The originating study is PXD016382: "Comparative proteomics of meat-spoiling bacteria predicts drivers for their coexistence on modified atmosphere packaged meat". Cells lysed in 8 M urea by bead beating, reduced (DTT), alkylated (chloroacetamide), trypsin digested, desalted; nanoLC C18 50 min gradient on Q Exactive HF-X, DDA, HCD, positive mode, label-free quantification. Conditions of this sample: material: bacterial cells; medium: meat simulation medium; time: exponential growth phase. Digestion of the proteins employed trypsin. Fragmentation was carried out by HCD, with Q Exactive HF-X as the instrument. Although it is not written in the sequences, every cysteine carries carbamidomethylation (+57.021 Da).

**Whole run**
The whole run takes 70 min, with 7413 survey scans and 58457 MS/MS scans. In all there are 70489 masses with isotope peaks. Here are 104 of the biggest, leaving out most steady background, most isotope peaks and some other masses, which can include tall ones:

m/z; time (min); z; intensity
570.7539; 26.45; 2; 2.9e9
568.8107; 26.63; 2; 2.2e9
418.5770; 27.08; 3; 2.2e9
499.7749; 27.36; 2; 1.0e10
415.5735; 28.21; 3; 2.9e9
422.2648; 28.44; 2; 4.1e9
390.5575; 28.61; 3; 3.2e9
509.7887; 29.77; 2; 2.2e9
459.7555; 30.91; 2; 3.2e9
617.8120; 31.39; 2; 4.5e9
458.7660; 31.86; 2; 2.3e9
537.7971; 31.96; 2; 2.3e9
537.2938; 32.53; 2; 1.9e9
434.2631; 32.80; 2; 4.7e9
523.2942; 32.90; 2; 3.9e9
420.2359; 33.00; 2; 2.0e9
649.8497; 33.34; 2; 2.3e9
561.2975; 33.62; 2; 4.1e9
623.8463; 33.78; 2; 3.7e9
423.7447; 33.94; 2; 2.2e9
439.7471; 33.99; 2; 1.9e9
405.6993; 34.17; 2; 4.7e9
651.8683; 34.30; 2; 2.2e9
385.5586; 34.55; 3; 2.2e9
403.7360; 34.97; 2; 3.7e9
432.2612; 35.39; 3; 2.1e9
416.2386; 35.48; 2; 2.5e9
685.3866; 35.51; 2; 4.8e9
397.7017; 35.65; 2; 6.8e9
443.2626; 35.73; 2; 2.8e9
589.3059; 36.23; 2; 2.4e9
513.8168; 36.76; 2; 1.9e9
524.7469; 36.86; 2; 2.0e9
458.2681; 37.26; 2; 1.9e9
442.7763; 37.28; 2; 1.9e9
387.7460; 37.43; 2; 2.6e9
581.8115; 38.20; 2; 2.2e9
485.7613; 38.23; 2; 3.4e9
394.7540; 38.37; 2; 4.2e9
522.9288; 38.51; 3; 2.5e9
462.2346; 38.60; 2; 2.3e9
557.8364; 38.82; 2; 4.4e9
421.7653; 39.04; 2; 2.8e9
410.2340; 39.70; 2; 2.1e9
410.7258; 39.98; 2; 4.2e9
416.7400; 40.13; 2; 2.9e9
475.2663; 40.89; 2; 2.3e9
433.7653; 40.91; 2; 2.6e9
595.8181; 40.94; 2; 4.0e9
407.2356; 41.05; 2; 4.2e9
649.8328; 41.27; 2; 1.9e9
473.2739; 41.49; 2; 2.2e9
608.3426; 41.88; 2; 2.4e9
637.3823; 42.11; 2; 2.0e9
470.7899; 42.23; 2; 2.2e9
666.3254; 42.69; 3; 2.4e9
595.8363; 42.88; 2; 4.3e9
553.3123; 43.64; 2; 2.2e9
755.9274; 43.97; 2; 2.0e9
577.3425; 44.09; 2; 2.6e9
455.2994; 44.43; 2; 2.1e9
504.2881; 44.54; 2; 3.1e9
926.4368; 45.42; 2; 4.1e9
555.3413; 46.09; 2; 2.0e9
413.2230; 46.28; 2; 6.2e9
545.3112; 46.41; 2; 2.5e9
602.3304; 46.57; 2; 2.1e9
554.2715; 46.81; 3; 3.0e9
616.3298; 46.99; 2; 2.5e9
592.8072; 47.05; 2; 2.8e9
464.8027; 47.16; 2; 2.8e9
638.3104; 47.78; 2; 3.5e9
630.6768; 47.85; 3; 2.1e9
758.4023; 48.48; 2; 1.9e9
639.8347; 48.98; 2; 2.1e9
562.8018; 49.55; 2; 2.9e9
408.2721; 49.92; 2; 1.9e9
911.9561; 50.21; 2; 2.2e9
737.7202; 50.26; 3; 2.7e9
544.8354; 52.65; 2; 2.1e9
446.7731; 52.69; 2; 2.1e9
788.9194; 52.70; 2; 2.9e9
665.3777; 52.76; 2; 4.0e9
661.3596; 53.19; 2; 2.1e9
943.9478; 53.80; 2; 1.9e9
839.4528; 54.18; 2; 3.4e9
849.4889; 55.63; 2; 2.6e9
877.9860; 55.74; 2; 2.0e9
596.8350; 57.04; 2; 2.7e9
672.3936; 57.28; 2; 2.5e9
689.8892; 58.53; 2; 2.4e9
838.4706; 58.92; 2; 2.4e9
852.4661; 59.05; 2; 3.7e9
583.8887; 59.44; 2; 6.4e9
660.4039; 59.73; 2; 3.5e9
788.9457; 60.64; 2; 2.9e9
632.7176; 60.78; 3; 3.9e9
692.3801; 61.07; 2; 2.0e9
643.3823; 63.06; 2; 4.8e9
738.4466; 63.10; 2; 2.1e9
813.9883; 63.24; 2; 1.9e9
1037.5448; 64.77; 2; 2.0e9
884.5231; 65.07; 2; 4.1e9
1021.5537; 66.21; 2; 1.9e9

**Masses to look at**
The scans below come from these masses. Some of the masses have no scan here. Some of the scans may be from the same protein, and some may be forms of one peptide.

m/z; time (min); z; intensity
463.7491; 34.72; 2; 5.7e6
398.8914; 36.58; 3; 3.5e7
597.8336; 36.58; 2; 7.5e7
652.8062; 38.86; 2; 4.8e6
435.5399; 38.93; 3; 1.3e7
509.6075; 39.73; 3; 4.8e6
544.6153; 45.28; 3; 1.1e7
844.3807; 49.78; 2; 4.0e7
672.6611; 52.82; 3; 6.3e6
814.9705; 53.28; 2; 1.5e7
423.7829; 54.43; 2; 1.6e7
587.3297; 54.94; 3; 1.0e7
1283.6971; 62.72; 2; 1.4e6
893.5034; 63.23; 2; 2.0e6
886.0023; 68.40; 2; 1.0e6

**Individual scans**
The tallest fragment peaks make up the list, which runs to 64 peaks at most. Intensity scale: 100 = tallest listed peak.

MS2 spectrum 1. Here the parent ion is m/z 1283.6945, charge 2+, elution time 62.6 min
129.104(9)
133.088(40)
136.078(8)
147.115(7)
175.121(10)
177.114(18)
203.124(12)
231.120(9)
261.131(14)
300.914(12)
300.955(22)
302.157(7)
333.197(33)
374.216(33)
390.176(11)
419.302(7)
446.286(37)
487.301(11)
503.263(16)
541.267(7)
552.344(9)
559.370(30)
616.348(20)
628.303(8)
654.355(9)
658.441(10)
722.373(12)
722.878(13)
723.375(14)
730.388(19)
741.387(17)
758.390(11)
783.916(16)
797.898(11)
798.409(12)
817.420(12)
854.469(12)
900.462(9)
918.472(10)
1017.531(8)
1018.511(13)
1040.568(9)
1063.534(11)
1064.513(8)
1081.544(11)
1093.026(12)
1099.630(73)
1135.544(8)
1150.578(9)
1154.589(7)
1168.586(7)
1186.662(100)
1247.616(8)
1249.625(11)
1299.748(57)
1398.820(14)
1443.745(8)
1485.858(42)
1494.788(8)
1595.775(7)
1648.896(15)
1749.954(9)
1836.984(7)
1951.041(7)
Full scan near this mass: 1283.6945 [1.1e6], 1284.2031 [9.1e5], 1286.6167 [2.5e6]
Fragment annotation: y1 +K (147.115); y2 +W (333.197); y3 +L (446.286); y4 +I (559.370); y5 +V (658.441); y10 (1099.630); y11 +S (1186.662); y12 +I (1299.748); y13 +V (1398.820); y14 +S (1485.858); y15 +Y (1648.896); y16 +T (1749.954); y17 +S (1836.984); y18 +N (1951.041); b3 +ILM[+15.9949] (374.216); b4 +L (487.301); b5 +E (616.348); b6 +N (730.388); b7 +S (817.420); b8 +T (918.472); b9 +Y (1081.544); b10 +S (1168.586); y1-H2O (129.104); b5-CH4SO (552.344); b8-CH4SO (854.469); b8-H2O (900.462); b9-H2O (1063.534); b9-NH3 (1064.513); b10-H2O (1150.578); b11-H2O (1249.625); int LM[+15.9949] (261.131); int M[+15.9949]LE (390.176); int LM[+15.9949]LE (503.263); int PESGAV (541.267); imm(Y) (136.078)
Sequences that fit: {"ILM[+15.9949]LENSTYSVISPESGAVILWK": 0.99}

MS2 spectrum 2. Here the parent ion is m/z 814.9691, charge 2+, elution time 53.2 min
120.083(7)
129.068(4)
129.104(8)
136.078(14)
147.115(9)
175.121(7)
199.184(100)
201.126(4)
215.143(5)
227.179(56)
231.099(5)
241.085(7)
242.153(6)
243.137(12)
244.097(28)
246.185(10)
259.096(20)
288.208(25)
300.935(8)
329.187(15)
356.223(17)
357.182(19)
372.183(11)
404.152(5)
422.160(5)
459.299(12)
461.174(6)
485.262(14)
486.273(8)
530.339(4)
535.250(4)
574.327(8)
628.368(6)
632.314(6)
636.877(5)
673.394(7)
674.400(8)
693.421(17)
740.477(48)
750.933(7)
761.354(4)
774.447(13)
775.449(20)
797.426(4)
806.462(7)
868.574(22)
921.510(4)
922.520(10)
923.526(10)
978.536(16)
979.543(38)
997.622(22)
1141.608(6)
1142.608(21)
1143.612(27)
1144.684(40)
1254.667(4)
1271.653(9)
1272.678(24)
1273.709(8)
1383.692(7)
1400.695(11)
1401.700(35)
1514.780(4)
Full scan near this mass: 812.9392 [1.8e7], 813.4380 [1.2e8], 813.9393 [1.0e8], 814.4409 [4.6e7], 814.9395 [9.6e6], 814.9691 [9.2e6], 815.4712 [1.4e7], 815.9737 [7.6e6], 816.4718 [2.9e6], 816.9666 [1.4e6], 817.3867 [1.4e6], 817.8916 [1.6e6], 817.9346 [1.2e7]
Fragment annotation: y1 +R (175.121); y2 +L (288.208); y4 +LE (530.339); y6 +PI (740.477); y7 +K (868.574); y8 +E (997.622); y9 +F (1144.684); y10++ +Q (636.877); y11++ +L (693.421); y12++ +D (750.933); b2 +GA (129.068); b3 +D (244.097); b4 +L (357.182); b6 +QF (632.314); b7 +E (761.354); y10-NH3++ (628.368); a4 (329.187); imm(F) (120.083)
Sequences that fit: {"GADLQFEKPILELR": 0.99}
Probable co-eluting peptide: IIEEYGFTVDNVVK (2+), giving y1 (147.115); b2 (227.179); y2 (246.185); b3 (356.223); y4 (459.299); y5 (574.327); y6 (673.394); y7 (774.447); y9 (978.536); y10 (1141.608)

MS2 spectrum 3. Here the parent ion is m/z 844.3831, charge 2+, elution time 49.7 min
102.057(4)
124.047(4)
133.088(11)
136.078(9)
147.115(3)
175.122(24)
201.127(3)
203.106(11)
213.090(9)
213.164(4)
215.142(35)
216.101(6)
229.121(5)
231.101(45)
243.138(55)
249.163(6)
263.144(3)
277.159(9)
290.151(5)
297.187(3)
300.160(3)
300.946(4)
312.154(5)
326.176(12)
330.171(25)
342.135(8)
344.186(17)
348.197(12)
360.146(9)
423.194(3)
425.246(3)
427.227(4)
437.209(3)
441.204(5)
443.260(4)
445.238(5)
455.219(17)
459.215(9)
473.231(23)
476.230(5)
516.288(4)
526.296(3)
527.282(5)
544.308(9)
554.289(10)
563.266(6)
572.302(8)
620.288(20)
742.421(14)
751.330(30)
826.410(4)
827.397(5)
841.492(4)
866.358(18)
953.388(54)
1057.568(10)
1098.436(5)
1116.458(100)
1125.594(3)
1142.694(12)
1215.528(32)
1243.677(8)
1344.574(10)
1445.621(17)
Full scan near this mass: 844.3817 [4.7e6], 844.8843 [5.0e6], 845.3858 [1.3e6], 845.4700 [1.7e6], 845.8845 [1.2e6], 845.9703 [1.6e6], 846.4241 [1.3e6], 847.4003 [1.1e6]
Fragment annotation: y1 +R (175.122); y2 +D (290.151); y3 +W (476.230); y4 +S (563.266); y5 +G (620.288); y6 +M (751.330); y7 +D (866.358); y8 +S (953.388); y9 +Y (1116.458); y10 +V (1215.528); y11 +E (1344.574); y12 +T (1445.621); b2 +LE (243.138); b3 +T (344.186); b4 +E (473.231); b5 +V (572.302); b3-H2O (326.176); b4-H2O (455.219); b5-H2O (554.289); a2 (215.142); a4 (445.238); a5 (544.308); int EV-CO (201.127); int ET-CO (203.106); int ET-H2O (213.090); int EV (229.121); int ET (231.101); int VY (263.144); int TEV (330.171); int ETE-H2O (342.135); int ETE (360.146); int ETEV (459.215); imm(E) (102.057); imm(Y) (136.078)
Sequences that fit: {"LETEVYSDMGSWDR": 0.99}

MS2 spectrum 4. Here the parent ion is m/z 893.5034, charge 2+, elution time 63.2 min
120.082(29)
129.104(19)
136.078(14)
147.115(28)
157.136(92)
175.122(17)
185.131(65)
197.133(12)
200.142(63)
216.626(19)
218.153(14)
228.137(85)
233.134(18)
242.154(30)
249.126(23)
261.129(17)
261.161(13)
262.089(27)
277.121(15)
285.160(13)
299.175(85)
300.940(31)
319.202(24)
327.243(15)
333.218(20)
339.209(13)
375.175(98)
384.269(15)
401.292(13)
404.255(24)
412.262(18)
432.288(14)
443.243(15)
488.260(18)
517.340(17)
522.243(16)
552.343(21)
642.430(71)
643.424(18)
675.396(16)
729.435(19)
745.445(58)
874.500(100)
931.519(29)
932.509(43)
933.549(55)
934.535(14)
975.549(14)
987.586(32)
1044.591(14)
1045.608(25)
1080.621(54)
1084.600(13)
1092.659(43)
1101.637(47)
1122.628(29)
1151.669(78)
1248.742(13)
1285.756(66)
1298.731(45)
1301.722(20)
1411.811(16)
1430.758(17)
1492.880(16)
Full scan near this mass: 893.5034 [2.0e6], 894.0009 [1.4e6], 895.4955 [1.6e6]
Fragment annotation: y1 +K (147.115); y2 +A (218.153); y3 +T (319.202); y4 +L (432.288); y6 +PL (642.430); y8 +YQ (933.549); y9 +F (1080.621); y10 +A (1151.669); y11 +F (1298.731); y12 +L (1411.811); b2 +IN (228.137); b3 +M[+15.9949] (375.175); b4 +L (488.260); y1-H2O (129.104); a2 (200.142); int QPL (339.209); int NM[+15.9949]LF (522.243); imm(F) (120.082); imm(Y) (136.078)
Sequences that fit: {"INM[+15.9949]LFAFYQPLLTAK": 0.90}

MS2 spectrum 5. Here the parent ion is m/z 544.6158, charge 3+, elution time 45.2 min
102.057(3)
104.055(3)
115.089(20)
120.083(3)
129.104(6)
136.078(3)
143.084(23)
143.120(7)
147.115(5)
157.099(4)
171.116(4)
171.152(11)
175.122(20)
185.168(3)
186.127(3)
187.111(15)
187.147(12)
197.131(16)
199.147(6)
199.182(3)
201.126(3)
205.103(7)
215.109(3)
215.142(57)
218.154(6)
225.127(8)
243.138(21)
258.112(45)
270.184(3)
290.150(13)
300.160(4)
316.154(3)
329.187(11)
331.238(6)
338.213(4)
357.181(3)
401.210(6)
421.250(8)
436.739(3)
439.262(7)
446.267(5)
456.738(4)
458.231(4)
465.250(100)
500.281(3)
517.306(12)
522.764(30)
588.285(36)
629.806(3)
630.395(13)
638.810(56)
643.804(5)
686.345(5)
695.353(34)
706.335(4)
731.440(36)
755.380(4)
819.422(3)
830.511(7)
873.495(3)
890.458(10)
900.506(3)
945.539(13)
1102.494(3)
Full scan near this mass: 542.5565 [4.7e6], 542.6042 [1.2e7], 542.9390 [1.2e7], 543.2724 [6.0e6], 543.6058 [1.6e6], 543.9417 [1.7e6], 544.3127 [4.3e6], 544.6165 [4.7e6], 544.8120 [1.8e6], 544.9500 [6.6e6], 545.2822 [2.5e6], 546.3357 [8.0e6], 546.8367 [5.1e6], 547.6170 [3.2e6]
Fragment annotation: y1 +R (175.122); y2 +D (290.150); y7++ (436.739); y8++ +G (465.250); y9++ +D (522.764); y10++ +M (588.285); y11++ +T (638.810); y12++ +L (695.353); b2 +EL (243.138); y8-NH3++ (456.738); y11-H2O++ (629.806); y12-H2O++ (686.345); b2-H2O (225.127); b3-H2O (338.213); b4-H2O (439.262); a1 (102.057); a2 (215.142); int SL (201.126); imm(M) (104.055)
Sequences that fit: {"ELLTMDGPSLREDR": 0.99}
Probable co-eluting peptide: AADVTIADIAK (2+), giving b2 (143.084); y1 (147.115); y2 (218.154); b3 (258.112); y3 (331.238); b4 (357.181); y4 (446.267); b5 (458.231); y5 (517.306); y6 (630.395); y7 (731.440); y8 (830.511); y9 (945.539)

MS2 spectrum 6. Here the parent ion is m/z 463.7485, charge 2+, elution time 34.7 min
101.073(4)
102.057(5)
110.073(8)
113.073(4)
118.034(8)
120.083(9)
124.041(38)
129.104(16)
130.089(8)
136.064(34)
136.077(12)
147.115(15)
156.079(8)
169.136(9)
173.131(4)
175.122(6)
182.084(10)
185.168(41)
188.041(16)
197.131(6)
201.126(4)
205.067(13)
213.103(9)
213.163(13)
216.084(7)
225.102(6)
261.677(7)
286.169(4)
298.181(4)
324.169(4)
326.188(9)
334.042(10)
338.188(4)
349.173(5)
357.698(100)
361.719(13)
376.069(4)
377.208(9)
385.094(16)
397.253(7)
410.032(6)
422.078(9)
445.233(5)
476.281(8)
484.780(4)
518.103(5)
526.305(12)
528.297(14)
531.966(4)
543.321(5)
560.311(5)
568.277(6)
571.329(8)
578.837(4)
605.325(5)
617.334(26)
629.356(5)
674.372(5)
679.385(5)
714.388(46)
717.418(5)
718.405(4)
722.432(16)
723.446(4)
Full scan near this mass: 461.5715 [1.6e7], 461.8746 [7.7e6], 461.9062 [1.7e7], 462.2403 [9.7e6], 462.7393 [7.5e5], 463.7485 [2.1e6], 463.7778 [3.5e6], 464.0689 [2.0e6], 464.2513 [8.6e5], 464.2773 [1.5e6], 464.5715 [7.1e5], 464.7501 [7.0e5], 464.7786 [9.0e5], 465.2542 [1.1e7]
Fragment annotation: y1 +H (156.079); y2 +G (213.103); y3 +I (326.188); y5 +TV (526.305); y7 +PV (722.432); y7++ (361.719); b2 +GM[+15.9949] (205.067); b7 (714.388); imm(H) (110.073)
Sequences that fit: {"GM[+15.9949]PVTVIGH": 0.98}

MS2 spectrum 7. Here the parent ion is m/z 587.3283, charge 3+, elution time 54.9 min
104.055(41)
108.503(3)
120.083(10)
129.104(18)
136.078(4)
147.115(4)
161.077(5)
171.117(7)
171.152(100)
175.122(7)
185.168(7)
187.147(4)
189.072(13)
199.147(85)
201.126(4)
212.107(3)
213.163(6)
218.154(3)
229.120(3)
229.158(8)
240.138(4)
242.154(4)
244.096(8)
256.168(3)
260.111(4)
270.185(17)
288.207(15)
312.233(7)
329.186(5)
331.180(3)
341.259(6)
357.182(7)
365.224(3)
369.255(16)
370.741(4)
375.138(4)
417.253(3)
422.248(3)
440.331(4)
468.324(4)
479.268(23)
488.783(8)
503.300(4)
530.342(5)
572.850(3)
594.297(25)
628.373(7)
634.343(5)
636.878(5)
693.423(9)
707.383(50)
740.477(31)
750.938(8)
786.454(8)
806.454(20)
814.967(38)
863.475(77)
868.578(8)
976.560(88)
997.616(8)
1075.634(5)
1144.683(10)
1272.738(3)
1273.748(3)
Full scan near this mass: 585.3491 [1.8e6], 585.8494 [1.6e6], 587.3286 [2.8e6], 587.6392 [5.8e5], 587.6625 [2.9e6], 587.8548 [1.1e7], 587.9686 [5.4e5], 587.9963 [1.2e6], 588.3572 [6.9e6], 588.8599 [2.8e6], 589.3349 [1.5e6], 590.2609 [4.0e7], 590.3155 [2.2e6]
Against scan 2, the neutral mass is about 131.04 Da heavier. Shared peaks include scan 2's y4, y6, y7, y8, y9, y10++, y11++ and y12++. Shifted by that mass: that scan's b2 to 260.111 (b3 here), b3 to 375.138 (b4 here).
Fragment annotation: y1 +R (175.122); y2 +L (288.207); y3 +E (417.253); y4 +L (530.342); y6 +PI (740.477); y6++ (370.741); y7 +K (868.578); y8 +E (997.616); y9 +F (1144.683); y9++ (572.850); y10 +Q (1272.738); y10++ (636.878); y11++ +L (693.423); y12++ +D (750.938); y13++ +A (786.454); y14++ +G (814.967); b2 +MG (189.072); b3 +A (260.111); b4 +D (375.138); y10-NH3++ (628.373); y14-NH3++ (806.454); a2 (161.077); int GAD (244.096); int DLQ (357.182); imm(M) (104.055); imm(F) (120.083); y10 isotope (1273.748)
Sequences that fit: {"MGADLQFEKPILELR": 0.99}
Probable co-eluting peptide: VVLGVLDGGFAK (2+), giving y1 (147.115); b2 (199.147); y2 (218.154); b3 (312.233); y3 (365.224); b4 (369.255); y4 (422.248); b5 (468.324); y5 (479.268); y6 (594.297); y7 (707.383); y9 (863.475); y10 (976.560); y11 (1075.634)

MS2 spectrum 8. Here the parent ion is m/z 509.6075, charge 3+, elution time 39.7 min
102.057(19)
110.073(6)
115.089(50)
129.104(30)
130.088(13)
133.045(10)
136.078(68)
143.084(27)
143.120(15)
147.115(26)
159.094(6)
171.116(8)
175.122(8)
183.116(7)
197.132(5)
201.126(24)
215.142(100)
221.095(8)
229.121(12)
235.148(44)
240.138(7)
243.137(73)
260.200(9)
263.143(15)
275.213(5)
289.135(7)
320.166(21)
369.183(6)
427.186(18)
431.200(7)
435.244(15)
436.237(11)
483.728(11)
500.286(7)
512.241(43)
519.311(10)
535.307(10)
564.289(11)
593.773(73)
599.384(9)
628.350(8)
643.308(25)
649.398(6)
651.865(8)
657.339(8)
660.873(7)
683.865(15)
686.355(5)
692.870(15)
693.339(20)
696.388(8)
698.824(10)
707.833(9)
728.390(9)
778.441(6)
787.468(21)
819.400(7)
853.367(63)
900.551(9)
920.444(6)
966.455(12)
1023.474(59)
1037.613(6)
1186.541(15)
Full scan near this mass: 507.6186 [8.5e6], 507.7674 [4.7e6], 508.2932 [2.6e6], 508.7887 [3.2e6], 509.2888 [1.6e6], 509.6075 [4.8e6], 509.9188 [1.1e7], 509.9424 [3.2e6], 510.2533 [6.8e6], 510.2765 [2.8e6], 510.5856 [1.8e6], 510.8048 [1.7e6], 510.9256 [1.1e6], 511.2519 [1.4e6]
Fragment annotation: y1 +K (147.115); y2 +L (260.200); y5 +PEL (599.384); y7 +TS (787.468); y8 +I (900.551); y9 +H (1037.613); y9++ (519.311); y11++ +AM[+15.9949] (628.350); y12++ +E (692.870); y13++ +A (728.390); b2 +AA (143.084); y1-H2O (129.104); y1-NH3 (130.088); y12-CH4SO++ (660.873); y12-H2O++ (683.865); y13-CH4SO++ (696.388); a2 (115.089); imm(E) (102.057); imm(H) (110.073)
Sequences that fit: {"AAEAM[+15.9949]HITSPELLK": 0.99}
Probable co-eluting peptide: LEVYGICEECKK (3+), giving b2 (243.137); y2 (275.213); y3 (435.244); y4 (564.289); y6 (853.367); y7 (966.455); y8 (1023.474); y9 (1186.541)

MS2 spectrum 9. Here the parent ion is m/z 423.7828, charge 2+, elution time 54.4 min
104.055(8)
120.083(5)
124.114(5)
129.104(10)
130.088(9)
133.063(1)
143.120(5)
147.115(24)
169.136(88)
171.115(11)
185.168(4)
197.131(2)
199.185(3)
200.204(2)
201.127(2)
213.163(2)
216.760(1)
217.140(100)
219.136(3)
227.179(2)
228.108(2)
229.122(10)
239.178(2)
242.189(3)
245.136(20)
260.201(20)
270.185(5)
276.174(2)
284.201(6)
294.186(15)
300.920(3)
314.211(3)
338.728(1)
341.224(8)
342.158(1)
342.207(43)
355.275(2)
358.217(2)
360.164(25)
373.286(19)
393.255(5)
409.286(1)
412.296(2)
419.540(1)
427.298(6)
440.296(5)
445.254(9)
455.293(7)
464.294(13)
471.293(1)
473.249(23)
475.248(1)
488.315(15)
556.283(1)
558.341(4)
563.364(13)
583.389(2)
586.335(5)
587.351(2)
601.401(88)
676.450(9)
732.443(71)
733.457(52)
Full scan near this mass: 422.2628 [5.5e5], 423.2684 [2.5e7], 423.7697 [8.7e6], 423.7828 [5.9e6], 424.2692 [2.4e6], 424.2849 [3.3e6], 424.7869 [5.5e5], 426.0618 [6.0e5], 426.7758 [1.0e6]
Fragment annotation: y1 +K (147.115); y2 +F (294.186); y3 +V (393.255); y4 +A (464.294); y5 +V (563.364); y6 +L (676.450); y6++ (338.728); b2 +LG (171.115); b3 +L (284.201); y1-H2O (129.104); y1-NH3 (130.088); y2-H2O (276.174); a2 (143.120); int GLV (270.185); int GLVA (341.224); imm(F) (120.083)
Sequences that fit: {"LGLVAVFK": 0.99}

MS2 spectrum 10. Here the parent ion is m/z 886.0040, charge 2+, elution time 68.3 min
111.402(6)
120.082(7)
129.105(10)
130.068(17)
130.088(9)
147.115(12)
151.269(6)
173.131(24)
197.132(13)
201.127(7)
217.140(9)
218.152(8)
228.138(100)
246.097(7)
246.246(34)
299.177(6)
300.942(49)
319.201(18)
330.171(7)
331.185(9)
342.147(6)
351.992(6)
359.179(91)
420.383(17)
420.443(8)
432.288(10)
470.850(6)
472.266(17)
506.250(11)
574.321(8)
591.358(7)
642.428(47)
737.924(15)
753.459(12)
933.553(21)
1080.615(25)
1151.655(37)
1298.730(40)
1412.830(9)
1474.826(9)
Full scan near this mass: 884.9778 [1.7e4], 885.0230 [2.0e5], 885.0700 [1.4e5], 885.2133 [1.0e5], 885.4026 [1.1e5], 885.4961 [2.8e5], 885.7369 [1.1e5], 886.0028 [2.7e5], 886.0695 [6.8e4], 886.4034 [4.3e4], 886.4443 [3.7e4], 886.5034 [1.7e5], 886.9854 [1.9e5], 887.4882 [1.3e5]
Fragment annotation: y1 +K (147.115); y2 +A (218.152); y3 +T (319.201); y4 +L (432.288); y6 +PL (642.428); y8 +YQ (933.553); y9 +F (1080.615); y10 +A (1151.655); y11 +F (1298.730); b2 +IN (228.138); b3 +M (359.179); b4 +L (472.266); y1-H2O (129.105); y1-NH3 (130.088); y2-NH3 (201.127); y7-NH3 (753.459); b3-NH3 (342.147); a3 (331.185); int NMLF (506.250); imm(F) (120.082)
Sequences that fit: {"INMLFAFYQPLLTAK isolated at M+1": 0.99}

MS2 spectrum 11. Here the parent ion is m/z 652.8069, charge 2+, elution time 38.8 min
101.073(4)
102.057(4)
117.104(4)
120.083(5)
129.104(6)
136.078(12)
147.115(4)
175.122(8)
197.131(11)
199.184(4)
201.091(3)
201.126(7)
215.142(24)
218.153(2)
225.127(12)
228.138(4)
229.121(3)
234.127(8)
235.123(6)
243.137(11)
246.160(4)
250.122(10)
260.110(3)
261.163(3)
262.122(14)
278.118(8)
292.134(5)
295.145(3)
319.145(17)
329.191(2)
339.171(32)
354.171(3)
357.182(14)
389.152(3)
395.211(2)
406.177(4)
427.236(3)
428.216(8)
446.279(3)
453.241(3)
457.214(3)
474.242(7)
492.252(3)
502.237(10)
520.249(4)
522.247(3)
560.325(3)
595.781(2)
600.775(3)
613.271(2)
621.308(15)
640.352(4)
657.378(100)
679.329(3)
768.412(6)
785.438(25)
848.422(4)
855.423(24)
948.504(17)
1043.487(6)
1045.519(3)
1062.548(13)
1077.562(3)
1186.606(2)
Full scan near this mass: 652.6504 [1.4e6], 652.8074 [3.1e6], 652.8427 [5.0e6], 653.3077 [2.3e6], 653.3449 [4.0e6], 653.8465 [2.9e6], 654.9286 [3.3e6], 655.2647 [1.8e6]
Fragment annotation: y1 +R (175.122); y3 +GY (395.211); y5 +PE (621.308); y7 +PH (855.423); y7++ (428.216); y9 +GM (1043.487); y9++ (522.247); y10++ +F (595.781); b2 +NF (262.122); b3 +G (319.145); a2 (234.127); imm(E) (102.057); imm(F) (120.083); imm(Y) (136.078)
Sequences that fit: {"NFGMPHPEGYR": 0.99}

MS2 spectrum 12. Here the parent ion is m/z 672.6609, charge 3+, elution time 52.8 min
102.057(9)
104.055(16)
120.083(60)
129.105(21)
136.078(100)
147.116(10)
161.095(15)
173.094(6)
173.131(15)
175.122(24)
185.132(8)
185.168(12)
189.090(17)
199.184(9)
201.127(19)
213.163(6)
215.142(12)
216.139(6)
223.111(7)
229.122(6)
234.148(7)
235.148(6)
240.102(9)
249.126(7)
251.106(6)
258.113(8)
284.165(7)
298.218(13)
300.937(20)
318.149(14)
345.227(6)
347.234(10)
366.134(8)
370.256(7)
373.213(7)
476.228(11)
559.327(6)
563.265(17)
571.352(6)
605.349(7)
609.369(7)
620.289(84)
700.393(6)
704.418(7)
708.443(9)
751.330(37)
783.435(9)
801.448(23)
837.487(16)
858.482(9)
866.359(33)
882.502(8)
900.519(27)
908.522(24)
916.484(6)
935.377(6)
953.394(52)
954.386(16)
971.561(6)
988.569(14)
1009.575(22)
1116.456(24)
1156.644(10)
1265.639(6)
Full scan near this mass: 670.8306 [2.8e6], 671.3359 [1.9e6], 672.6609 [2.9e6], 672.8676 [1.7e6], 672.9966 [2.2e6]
Against scan 3, this peptide measures about 328.21 Da heavier. Recurring here: scan 3's y1, y3, y4, y5, y6, y7, y8 and y9. Shifted by that mass: that scan's b2 to 571.352 (b5 here), b4 to 801.448 (b7 here), b5 to 900.519 (b8 here).
Fragment annotation: y1 +R (175.122); y3 +WD (476.228); y4 +S (563.265); y5 +G (620.289); y6 +M (751.330); y7 +D (866.359); y8 +S (953.394); y9 +Y (1116.456); b2 +LS (201.127); b5 +KLE (571.352); b7 +TE (801.448); b8 +V (900.519); b11 +YSD (1265.639); y8-H2O (935.377); b7-H2O (783.435); b8-H2O (882.502); a2 (173.131); int SK (216.139); int YS-CO (223.111); int EV (229.122); int YS (251.106); int YSD (366.134); imm(E) (102.057); imm(M) (104.055); imm(Y) (136.078)
Sequences that fit: {"LSKLETEVYSDMGSWDR": 0.99}

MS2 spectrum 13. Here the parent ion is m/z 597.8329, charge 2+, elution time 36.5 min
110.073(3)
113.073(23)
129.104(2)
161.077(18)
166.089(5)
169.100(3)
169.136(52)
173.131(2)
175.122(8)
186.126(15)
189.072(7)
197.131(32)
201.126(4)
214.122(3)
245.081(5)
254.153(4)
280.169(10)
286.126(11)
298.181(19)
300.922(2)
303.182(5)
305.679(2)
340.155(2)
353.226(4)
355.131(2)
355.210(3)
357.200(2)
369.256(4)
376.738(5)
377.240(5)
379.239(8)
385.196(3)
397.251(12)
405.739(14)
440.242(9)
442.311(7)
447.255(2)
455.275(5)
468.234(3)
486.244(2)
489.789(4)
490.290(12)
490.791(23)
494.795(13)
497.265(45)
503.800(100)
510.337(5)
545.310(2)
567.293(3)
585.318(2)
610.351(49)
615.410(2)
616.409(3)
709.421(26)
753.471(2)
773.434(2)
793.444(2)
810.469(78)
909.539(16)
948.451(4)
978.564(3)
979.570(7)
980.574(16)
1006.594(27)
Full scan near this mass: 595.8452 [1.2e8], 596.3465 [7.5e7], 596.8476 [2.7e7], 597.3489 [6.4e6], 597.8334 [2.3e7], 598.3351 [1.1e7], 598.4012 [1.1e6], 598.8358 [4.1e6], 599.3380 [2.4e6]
Fragment annotation: y1 +R (175.122); y2 +Q (303.182); y3 +H (440.242); y4 +G (497.265); y5 +I (610.351); y5++ (305.679); y6 +V (709.421); y7 +T (810.469); y7++ (405.739); y8 +V (909.539); y8++ (455.275); y9 +P (1006.594); y9++ (503.800); b2 +GM (189.072); b3 +P (286.126); b4 +V (385.196); b5 +T (486.244); b6 +V (585.318); y7-NH3 (793.444); y9-H2O++ (494.795); b5-H2O (468.234); a2 (161.077); a4 (357.200); int PV-CO (169.136); int VT-CO (173.131); int PV (197.131); int VT (201.126); int PVT-H2O (280.169); int PVT (298.181); int PVTV (397.251); int PVTVI (510.337); imm(H) (110.073)
Sequences that fit: {"GMPVTVIGHQR": 0.99}

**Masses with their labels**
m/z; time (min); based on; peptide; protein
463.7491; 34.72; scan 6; GM[+15.9949]PVTVIGH; accA
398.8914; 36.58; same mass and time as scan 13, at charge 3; GMPVTVIGHQR; accA
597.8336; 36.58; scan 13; GMPVTVIGHQR; accA
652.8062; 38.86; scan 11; NFGMPHPEGYR; accA
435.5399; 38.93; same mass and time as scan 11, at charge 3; NFGMPHPEGYR; accA
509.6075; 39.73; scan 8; AAEAM[+15.9949]HITSPELLK; accA
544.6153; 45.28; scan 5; ELLTMDGPSLREDR; accA
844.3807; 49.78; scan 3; LETEVYSDMGSWDR; accA
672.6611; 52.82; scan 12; LSKLETEVYSDMGSWDR; accA
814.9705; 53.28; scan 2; GADLQFEKPILELR; accA
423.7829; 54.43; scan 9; LGLVAVFK; ylxM
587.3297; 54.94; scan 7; MGADLQFEKPILELR; accA
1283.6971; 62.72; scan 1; ILM[+15.9949]LENSTYSVISPESGAVILWK; accA
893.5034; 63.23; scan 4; INM[+15.9949]LFAFYQPLLTAK; ylxM
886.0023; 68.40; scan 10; INMLFAFYQPLLTAK isolated at M+1; ylxM

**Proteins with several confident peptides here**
- Scans 1, 2, 3, 5, 6, 7, 8, 11, 12 and 13: 10 peptides of Acetyl-coenzyme A carboxylase carboxyl transferase subunit alpha (accA, A0A1D2LE85). These scans cover residues 1-15, 43-59, 106-116, 127-137, 213-235, 243-256 and 292-305 of its 318 residues.
- Scans 4, 9 and 10: 2 peptides of UPF0122 protein BTBSAS_80082 (ylxM, A0A1D2K7J0). These scans cover residues 8-22 and 69-76 of its 112 residues.